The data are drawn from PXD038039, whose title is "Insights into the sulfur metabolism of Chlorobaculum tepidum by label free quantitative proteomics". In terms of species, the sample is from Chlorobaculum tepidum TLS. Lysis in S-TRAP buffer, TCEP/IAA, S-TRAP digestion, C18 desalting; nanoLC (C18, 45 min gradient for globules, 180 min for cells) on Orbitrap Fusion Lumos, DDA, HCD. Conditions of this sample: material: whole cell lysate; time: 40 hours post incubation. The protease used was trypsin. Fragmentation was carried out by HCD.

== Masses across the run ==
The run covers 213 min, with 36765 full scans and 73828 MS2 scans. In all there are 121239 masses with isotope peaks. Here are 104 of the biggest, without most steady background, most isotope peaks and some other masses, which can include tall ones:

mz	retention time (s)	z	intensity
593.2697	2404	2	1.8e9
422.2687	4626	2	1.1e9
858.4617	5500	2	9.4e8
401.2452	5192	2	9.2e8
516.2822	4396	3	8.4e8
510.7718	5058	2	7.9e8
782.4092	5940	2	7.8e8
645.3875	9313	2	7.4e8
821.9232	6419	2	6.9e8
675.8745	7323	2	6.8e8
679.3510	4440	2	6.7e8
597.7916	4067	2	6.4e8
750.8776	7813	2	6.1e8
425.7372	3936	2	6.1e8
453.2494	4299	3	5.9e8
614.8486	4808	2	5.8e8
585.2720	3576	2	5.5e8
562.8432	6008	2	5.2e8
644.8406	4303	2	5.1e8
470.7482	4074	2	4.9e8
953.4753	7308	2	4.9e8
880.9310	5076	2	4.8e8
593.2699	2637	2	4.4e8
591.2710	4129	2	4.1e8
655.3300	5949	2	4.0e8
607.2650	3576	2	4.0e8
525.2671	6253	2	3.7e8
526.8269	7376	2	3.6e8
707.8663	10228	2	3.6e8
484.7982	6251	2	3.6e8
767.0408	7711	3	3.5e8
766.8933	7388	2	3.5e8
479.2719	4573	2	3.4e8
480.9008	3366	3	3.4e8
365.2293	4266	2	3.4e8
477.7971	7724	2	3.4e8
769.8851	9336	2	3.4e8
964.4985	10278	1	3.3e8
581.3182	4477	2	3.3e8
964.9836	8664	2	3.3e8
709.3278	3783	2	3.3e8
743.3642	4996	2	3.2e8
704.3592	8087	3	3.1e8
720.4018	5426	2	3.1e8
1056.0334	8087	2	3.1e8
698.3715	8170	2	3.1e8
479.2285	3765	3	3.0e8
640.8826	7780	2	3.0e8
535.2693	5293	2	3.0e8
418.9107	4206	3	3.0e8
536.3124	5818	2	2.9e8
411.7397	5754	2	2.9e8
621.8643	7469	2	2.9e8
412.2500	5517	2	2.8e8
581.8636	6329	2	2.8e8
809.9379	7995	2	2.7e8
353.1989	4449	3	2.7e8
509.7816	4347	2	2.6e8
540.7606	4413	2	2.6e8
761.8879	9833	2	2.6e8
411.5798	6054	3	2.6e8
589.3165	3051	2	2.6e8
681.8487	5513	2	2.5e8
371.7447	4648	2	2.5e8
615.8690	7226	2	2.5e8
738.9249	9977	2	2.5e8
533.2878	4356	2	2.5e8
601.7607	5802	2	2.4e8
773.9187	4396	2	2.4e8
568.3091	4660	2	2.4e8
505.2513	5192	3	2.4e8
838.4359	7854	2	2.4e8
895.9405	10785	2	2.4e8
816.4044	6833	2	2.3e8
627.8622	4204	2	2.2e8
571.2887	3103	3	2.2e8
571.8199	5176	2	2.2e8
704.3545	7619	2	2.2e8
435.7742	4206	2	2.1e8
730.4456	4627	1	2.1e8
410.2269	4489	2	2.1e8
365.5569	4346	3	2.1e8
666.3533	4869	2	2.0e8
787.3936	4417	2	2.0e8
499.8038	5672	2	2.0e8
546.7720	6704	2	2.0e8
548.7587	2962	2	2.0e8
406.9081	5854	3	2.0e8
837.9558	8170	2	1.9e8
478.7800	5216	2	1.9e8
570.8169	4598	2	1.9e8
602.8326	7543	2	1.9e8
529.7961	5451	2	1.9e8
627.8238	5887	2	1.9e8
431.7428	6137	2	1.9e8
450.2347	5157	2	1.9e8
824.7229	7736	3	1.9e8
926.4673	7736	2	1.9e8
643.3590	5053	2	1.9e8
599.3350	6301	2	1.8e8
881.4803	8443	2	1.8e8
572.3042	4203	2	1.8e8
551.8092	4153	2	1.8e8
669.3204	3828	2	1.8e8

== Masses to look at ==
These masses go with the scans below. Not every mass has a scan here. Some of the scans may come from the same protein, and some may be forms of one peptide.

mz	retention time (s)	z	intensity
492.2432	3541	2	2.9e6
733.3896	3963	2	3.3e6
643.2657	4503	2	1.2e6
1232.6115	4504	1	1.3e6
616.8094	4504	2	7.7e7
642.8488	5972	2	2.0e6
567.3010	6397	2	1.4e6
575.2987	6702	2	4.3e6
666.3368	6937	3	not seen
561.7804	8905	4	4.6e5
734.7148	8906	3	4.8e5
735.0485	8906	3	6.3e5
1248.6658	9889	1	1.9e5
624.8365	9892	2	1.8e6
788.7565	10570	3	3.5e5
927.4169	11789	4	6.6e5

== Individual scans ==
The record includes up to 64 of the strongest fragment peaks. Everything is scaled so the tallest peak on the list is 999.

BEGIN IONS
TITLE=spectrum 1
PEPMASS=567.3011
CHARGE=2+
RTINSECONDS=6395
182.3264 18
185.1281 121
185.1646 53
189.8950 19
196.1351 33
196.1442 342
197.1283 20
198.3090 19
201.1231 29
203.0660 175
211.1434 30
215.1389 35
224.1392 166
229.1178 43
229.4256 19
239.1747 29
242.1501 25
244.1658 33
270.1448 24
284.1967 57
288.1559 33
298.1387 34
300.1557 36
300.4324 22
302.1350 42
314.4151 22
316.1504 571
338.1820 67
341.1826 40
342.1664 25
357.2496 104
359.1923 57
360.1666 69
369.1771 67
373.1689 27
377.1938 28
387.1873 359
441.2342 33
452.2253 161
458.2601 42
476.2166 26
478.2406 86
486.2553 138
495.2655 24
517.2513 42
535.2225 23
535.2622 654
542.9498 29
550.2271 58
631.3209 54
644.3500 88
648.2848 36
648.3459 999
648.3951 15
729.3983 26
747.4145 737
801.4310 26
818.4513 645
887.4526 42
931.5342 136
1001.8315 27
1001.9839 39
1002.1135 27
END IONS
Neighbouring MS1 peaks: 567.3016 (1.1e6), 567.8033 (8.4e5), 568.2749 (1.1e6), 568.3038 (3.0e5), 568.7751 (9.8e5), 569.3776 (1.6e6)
Top candidate: SDLAVIGTW[+15.9949]R, moderate, 75%; or another sequence or form, very low, 25%
From: Sulfite reductase, dissimilatory-type, alpha subunit (dsrA-1, Q8K5E9), if the peptide is right
Assigned peaks: y2 377.19; y3 478.24; y4 535.26; y5 648.35; y6 747.41; y7 818.45; y8 931.53; b2 203.07; b3 316.15; b4 387.19; b5 486.26; y2-17 360.17; y4-18 517.25; y5-17 631.32; y6-18 729.40; y7-17 801.43; b3-18 298.14; b4-18 369.18; a3 288.16; a4 359.19; a5 458.26; int LA 185.13; int DL-28 201.12; int DL 229.12; int LAV 284.20; int DLA 300.16

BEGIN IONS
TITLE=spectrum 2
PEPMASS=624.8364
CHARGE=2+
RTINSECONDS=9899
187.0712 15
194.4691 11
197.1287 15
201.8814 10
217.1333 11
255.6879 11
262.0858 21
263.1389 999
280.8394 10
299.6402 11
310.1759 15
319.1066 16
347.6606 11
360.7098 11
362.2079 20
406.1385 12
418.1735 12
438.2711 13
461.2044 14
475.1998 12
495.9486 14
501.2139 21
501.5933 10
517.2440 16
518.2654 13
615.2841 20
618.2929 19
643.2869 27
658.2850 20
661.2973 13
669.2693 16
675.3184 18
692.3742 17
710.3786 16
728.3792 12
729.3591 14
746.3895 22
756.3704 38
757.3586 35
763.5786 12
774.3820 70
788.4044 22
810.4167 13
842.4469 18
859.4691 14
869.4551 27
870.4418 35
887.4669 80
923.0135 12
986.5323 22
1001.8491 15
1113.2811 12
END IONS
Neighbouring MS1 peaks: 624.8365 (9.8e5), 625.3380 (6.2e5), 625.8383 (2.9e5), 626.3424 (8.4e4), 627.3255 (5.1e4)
Top candidate: VGVNM[+15.9949]GSLIVPF, high, 85%; or another sequence or form, very low, 15%
From: Sulfite reductase, dissimilatory-type, alpha subunit (dsrA-1, Q8K5E9)
Assigned peaks: y2 263.14; y3 362.21; b5 517.24; b7 661.30; b8 774.38; b9 887.47; b10 986.53; b7-18 643.29; b8-64 710.38; b8-18 756.37; b8-17 757.36; b9-18 869.46; b9-17 870.44; a8 746.39; a9 859.47; int VP 197.13; int NM[+15.9949] 262.09; int NM[+15.9949]G 319.11; int NM[+15.9949]GS 406.14; int GVNM[+15.9949] 418.17

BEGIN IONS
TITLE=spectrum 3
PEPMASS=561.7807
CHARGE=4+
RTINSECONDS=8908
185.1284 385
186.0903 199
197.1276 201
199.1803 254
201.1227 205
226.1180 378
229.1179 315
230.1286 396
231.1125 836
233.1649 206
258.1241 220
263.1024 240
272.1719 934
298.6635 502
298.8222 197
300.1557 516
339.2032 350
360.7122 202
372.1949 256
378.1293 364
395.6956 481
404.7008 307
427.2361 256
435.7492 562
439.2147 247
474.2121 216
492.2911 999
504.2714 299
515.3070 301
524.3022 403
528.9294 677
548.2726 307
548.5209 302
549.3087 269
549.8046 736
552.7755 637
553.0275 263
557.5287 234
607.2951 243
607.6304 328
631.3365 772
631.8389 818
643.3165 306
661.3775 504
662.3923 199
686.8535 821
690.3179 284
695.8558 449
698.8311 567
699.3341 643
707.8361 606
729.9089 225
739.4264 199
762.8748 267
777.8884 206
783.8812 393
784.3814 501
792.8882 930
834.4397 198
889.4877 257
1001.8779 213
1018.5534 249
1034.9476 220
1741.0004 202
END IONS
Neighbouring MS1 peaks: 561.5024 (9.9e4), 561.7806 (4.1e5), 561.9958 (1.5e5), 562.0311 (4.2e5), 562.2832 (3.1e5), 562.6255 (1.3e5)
Top candidate: unassigned

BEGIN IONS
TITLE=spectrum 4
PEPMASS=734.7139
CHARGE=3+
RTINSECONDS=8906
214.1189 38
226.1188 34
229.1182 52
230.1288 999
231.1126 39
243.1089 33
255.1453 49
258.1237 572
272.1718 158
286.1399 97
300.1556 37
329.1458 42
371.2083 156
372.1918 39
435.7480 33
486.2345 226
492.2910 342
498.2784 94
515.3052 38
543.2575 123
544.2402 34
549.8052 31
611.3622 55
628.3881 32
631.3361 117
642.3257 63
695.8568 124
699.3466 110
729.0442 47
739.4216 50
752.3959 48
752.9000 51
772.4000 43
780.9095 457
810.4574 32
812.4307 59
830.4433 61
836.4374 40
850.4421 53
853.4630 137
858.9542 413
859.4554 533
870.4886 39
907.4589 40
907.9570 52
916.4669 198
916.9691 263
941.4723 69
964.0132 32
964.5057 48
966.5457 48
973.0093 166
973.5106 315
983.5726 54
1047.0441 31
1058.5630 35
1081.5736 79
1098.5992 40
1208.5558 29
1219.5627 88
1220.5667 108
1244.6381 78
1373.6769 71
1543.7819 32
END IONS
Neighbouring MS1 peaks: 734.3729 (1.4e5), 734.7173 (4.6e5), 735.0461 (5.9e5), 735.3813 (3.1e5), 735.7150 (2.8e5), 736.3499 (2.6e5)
Top candidate: unassigned

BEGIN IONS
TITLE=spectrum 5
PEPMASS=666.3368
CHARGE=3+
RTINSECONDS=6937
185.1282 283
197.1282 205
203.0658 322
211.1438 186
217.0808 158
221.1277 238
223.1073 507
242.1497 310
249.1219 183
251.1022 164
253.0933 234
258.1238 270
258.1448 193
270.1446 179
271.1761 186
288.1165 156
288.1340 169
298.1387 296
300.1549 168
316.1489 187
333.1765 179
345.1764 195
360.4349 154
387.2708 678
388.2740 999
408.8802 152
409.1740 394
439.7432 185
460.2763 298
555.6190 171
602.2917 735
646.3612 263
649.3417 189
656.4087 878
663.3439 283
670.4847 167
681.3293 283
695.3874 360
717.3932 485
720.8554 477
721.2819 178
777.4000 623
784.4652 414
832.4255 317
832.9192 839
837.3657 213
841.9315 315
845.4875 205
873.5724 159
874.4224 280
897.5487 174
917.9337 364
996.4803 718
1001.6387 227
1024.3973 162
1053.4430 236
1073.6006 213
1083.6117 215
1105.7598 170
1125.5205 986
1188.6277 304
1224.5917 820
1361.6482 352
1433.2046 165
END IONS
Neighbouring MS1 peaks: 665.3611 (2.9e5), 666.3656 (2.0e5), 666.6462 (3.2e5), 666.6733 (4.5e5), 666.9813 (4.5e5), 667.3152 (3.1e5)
Top candidate: DSIQIDHDEVKAWIAEK, very high, 99%
From: Sulfite reductase, dissimilatory-type, alpha subunit (dsrA-1, Q8K5E9)
Assigned peaks: y4 460.28; y5 646.36; y6 717.39; y7 845.49; y9 1073.60; y10 1188.63; y11^2 663.34; y12^2 720.86; y13^2 777.40; b2 203.07; b3 316.15; b9 1053.44; y2-18 258.14; y14-18^2 832.43; y14-17^2 832.92; b3-18 298.14
Looks chimeric with: YSGTEVHVEGEDYLIMR, charge 3, m/z 666.65; its peaks: b2 251.10; b4 409.17; y5 695.39; y8 996.48; y9 1125.52; y10 1224.59; y11 1361.65

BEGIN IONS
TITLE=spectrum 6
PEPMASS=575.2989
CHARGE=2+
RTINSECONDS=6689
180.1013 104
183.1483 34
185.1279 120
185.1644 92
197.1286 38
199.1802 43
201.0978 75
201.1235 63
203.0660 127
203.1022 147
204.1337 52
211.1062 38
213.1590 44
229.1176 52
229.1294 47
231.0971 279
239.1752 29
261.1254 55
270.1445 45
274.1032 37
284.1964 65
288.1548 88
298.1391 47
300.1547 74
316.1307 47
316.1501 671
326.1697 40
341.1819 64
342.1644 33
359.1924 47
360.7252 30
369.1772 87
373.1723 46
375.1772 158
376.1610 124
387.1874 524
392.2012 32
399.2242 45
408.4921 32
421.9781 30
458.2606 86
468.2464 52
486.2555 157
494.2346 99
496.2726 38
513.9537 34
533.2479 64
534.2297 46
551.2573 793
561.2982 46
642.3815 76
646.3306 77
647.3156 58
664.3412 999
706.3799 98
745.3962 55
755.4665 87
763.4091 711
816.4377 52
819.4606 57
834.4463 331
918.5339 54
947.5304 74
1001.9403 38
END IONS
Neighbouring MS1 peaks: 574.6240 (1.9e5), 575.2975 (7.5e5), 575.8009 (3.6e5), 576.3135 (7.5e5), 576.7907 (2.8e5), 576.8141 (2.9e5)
Top candidate: SDLAVIGTW[+31.9898]R, high, 90%
From: Sulfite reductase, dissimilatory-type, alpha subunit (dsrA-1, Q8K5E9)
Assigned peaks: y3 494.23; y4 551.26; y5 664.34; y6 763.41; y7 834.45; y8 947.53; b2 203.07; b3 316.15; b4 387.19; b5 486.26; y2-18 375.18; y2-17 376.16; y4-18 533.25; y4-17 534.23; y5-18 646.33; y5-17 647.32; y6-18 745.40; y7-18 816.44; b3-18 298.14; b4-18 369.18; b5-18 468.25; a3 288.15; a4 359.19; a5 458.26; int LA 185.13; int VI-28 185.16; int DL-28 201.12; int VI 213.16; int DL 229.12; int LAV 284.20; int DLA 300.15; int DLAV 399.22

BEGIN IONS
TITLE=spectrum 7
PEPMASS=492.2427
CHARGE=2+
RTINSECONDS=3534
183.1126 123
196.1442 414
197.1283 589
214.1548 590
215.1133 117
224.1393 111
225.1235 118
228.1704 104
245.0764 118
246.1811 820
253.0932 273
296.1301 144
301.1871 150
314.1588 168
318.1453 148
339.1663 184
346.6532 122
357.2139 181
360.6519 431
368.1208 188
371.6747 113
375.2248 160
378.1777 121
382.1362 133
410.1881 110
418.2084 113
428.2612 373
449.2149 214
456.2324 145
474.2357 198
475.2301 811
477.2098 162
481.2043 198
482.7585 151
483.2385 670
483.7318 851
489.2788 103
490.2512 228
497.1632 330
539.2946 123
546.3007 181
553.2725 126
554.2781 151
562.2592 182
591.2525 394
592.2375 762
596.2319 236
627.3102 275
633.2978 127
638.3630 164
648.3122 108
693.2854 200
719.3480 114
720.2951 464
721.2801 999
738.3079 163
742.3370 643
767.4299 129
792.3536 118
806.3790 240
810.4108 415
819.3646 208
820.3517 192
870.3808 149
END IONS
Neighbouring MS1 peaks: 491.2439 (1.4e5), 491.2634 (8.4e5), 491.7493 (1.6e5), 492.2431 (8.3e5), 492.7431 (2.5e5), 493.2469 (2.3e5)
Top candidate: QIDHDEVK, very high, 99%
From: Sulfite reductase, dissimilatory-type, alpha subunit (dsrA-1, Q8K5E9)
Assigned peaks: y2 246.18; y3 375.22; y4 490.25; y5 627.31; y5^2 314.16; y6 742.34; y6^2 371.67; b6 738.31; y2-18 228.17; y3-18 357.21; b2-18 224.14; b2-17 225.12; b3-18 339.17; b4-17 477.21; b5-18 591.25; b5-17 592.24; b5-18^2 296.13; b6-18 720.30; b6-17 721.28; b6-18^2 360.65; b7-18 819.36; b7-17 820.35; b7-18^2 410.19; a2 214.15; p-18^2 483.24; p-17^2 483.73; int DE 245.08; int DH 253.09; int DHD 368.12; int HDE 382.14; int IDHD 481.20; int DHDE 497.16

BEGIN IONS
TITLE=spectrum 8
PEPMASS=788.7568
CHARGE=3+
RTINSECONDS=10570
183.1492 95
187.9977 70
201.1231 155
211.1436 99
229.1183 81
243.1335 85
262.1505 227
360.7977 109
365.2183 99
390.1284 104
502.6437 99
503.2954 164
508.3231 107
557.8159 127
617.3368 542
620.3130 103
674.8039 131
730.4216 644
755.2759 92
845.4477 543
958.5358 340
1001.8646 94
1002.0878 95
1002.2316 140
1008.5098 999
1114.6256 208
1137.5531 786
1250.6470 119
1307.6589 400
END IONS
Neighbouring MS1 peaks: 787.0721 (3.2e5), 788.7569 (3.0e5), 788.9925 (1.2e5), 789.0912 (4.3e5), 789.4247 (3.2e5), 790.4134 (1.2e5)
Top candidate: VGLKQFLDGVGIEYDINQISR, very high, 99%
From: Sulfite reductase, dissimilatory-type, alpha subunit (dsrA-1, Q8K5E9)
Assigned peaks: y2 262.15; y4 503.30; y5 617.34; y6 730.42; y7 845.45; y8 1008.51; y9 1137.55; y10 1250.65; y11 1307.66; b9 958.54; b11 1114.63; b11^2 557.82; b5-18 508.32; int IS 201.12; int LD 229.12; int IE 243.13

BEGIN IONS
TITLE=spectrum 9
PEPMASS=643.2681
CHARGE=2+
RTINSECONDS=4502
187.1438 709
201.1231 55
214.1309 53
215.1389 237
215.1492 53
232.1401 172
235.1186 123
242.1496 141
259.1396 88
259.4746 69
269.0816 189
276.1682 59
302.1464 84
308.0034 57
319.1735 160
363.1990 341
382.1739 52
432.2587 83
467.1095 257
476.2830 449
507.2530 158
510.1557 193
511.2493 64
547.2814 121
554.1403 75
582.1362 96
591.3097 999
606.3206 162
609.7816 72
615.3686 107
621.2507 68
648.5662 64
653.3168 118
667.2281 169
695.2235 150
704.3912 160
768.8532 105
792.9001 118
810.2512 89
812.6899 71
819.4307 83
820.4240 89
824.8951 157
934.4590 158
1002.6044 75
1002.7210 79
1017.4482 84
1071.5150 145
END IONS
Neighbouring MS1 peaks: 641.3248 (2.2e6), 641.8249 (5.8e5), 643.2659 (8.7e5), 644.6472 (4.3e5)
Top candidate: LQDGDIDISTR and an iron(III) ion in place of three protons (+52.911 Da), position not fixed by the fragments, high, 90%
From: Sulfite reductase, dissimilatory-type, alpha subunit (dsrA-1, Q8K5E9)
Assigned peaks: y2 276.17; y3 363.20; y4 476.28; y5 591.31; y6 704.39; y7 819.43; b2 242.15; b4 467.11; b5 582.14; b6 695.22; b7 810.25; y2-17 259.14; a5 554.14; a6 667.23

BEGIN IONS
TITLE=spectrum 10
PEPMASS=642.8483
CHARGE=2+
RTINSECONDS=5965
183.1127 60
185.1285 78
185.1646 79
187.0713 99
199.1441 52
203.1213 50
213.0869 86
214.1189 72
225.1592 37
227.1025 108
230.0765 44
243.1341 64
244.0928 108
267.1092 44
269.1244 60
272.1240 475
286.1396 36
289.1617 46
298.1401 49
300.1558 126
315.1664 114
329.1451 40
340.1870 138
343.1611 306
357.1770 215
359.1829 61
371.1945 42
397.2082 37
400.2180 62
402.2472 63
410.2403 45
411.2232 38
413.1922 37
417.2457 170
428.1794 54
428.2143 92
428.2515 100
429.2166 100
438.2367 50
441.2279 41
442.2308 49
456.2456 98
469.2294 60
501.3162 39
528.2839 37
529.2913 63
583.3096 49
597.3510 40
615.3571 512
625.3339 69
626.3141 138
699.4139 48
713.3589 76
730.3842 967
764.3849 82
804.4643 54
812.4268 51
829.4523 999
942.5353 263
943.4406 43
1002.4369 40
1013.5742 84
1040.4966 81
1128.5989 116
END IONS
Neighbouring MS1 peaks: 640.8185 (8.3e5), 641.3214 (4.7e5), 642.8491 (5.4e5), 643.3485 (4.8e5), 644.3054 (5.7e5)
Top candidate: GVDALVN[+0.9840]NVINR, very high, 98%
From: Sulfite reductase, dissimilatory-type, alpha subunit (dsrA-1, Q8K5E9)
Assigned peaks: y2 289.16; y3 402.25; y4 501.32; y5 615.36; y6 730.38; y7 829.45; y8 942.54; y9 1013.57; y10 1128.60; b3 272.12; b4 343.16; b5 456.25; y6-17 713.36; y7-17 812.43; b5-18 438.24; a4 315.17; a5 428.25; int AL 185.13; int DA 187.07; int NV 214.12; int N[+0.9840]N 230.08; int VDA 286.14; int DAL 300.16; int VN[+0.9840]N 329.15; int VN[+0.9840]NV 428.21; int LVN[+0.9840]N 442.23

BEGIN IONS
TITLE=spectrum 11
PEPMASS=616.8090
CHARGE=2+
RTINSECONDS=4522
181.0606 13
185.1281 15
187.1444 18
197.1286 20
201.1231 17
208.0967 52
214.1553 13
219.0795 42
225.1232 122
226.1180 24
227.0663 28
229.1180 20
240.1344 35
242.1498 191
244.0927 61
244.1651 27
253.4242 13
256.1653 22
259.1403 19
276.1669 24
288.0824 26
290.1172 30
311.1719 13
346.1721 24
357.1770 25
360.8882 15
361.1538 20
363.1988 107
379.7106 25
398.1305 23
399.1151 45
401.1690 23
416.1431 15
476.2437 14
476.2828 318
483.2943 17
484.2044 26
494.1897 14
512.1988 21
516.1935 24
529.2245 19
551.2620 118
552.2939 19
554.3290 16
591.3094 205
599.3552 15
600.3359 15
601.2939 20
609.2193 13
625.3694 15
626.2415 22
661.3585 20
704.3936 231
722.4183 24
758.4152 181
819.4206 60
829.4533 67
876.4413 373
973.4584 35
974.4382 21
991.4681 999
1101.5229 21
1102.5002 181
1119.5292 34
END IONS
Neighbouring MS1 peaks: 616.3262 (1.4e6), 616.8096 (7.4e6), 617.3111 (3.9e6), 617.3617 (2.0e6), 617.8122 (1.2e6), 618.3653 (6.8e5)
Compared with scan 9, this peptide measures about 52.92 Da lighter. Shared peaks include that scan's b2, y2, y3, y4, y5, y6 and y7. Moved by the same mass: scan 9's b5 to 529.22.
Top candidate: LQDGDIDISTR, very high, 99%
From: Sulfite reductase, dissimilatory-type, alpha subunit (dsrA-1, Q8K5E9)
Assigned peaks: y2 276.17; y3 363.20; y4 476.28; y5 591.31; y6 704.39; y7 819.42; y8 876.44; y9 991.47; y10 1119.53; b2 242.15; b3 357.18; b5 529.22; y2-17 259.14; y3-17 346.17; y9-18 973.46; y9-17 974.44; y10-18 1101.52; y10-17 1102.50; y10-18^2 551.26; b2-17 225.12; b5-17 512.20; a2 214.16; int IS 201.12; int DI 229.12; int QD 244.09; int DGD 288.08; int DGDI 401.17; int QDGD 416.14

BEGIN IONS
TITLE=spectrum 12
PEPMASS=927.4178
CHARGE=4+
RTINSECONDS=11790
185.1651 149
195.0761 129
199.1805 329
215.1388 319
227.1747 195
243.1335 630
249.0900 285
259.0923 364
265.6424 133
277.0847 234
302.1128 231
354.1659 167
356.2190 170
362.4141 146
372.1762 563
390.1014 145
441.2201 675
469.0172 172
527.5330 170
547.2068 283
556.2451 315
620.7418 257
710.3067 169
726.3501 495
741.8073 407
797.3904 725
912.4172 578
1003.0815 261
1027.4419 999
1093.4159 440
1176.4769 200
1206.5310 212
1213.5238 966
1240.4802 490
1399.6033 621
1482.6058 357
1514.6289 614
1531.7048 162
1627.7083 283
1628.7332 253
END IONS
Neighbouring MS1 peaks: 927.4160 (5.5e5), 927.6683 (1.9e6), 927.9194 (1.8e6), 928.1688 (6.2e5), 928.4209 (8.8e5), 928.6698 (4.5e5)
Top candidate: M[+15.9949]ETDEDREAFIELIEEIIDWWDDAGLDHER, high, 90%
From: Sulfite reductase, dissimilatory-type, alpha subunit (dsrA-1, Q8K5E9)
Assigned peaks: y3 441.22; y4 556.25; y6 726.35; y7 797.39; y8 912.42; y9 1027.44; y10 1213.52; y11 1399.60; y12 1514.63; y13 1627.71; b2 277.08; b9 1093.42; b9^2 547.21; b10 1240.48; b10^2 620.74; b12 1482.61; b12^2 741.81; b10-64 1176.48; a2 249.09; int LI-28 199.18; int IE-28 215.14; int LI 227.17; int IE 243.13; int EE 259.09; int DW 302.11; int IEE-18 354.17; int IEL 356.22; int IEE 372.18

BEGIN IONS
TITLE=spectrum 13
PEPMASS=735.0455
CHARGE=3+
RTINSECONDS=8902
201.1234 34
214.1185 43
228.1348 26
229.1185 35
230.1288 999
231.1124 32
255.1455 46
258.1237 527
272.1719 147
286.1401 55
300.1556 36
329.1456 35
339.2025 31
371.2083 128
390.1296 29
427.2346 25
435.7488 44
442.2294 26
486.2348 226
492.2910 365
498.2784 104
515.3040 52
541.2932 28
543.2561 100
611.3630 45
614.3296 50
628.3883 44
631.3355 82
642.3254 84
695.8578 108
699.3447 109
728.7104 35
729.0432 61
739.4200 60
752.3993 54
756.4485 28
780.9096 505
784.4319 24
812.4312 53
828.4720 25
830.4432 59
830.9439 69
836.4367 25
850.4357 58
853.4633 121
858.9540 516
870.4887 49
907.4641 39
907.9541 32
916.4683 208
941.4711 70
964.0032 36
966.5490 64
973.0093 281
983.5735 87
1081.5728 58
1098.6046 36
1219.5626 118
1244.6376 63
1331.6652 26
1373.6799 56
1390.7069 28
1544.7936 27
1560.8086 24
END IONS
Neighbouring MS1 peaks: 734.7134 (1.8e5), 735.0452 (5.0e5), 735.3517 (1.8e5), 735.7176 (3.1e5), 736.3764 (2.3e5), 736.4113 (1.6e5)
Top candidate: [-17.0265]-QFLDGVGIEYDINQISRPR, very high, 99%
From: Sulfite reductase, dissimilatory-type, alpha subunit (dsrA-1, Q8K5E9)
Assigned peaks: y2 272.17; y4 515.30; y5 628.39; y6 756.45; y7 870.49; y7^2 435.75; y8 983.57; y8^2 492.29; y9 1098.60; y10^2 631.34; y11 1390.71; y11^2 695.86; y12^2 752.40; y13 1560.81; y13^2 780.91; y14^2 830.44; y15^2 858.95; y16^2 916.47; y17^2 973.01; y2-17 255.15; y4-17 498.28; y5-17 611.36; y6-17 739.42; y7-17 853.46; y7-17^2 427.23; y8-17 966.55; y9-17 1081.57; y9-17^2 541.29; y10-17 1244.64; y11-17 1373.68; y15-17^2 850.44; y16-18^2 907.46; y16-17^2 907.95; y17-18^2 964.00; a2 231.11; p-18^3 729.04; int IS 201.12; int GVG 214.12; int IN 228.13; int LD 229.12; int LDG 286.14; int GIE 300.16; int DGVG 329.15; y14^2 M+1 830.94

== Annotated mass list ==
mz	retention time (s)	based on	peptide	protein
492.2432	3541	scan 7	QIDHDEVK	dsrA-1
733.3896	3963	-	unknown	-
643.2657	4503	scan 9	LQDGDIDISTR plus an iron(III) ion in place of three protons (+52.911 Da), site not determined	dsrA-1
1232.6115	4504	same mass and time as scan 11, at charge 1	LQDGDIDISTR	dsrA-1
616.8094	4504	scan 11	LQDGDIDISTR	dsrA-1
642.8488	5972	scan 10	GVDALVN[+0.9840]NVINR	dsrA-1
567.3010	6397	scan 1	SDLAVIGTW[+15.9949]R (uncertain)	dsrA-1, if the peptide is right
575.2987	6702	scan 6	SDLAVIGTW[+31.9898]R	dsrA-1
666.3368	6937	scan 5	DSIQIDHDEVKAWIAEK	dsrA-1
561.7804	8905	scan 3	unknown	-
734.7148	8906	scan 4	unknown	-
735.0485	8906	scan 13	[-17.0265]-QFLDGVGIEYDINQISRPR	dsrA-1
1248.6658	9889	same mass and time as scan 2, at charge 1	VGVNM[+15.9949]GSLIVPF	dsrA-1
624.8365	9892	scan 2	VGVNM[+15.9949]GSLIVPF	dsrA-1
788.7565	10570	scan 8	VGLKQFLDGVGIEYDINQISR	dsrA-1
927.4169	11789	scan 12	M[+15.9949]ETDEDREAFIELIEEIIDWWDDAGLDHER	dsrA-1

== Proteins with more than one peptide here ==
- Scans 2, 5, 6, 7, 8, 9, 10, 11, 12 and 13: 9 peptides of Sulfite reductase, dissimilatory-type, alpha subunit (dsrA-1, Q8K5E9). These scans cover residues 242-280, 288-298, 334-345, 348-377 and 385-407 of its 416 residues. Scan 1 may belong here too.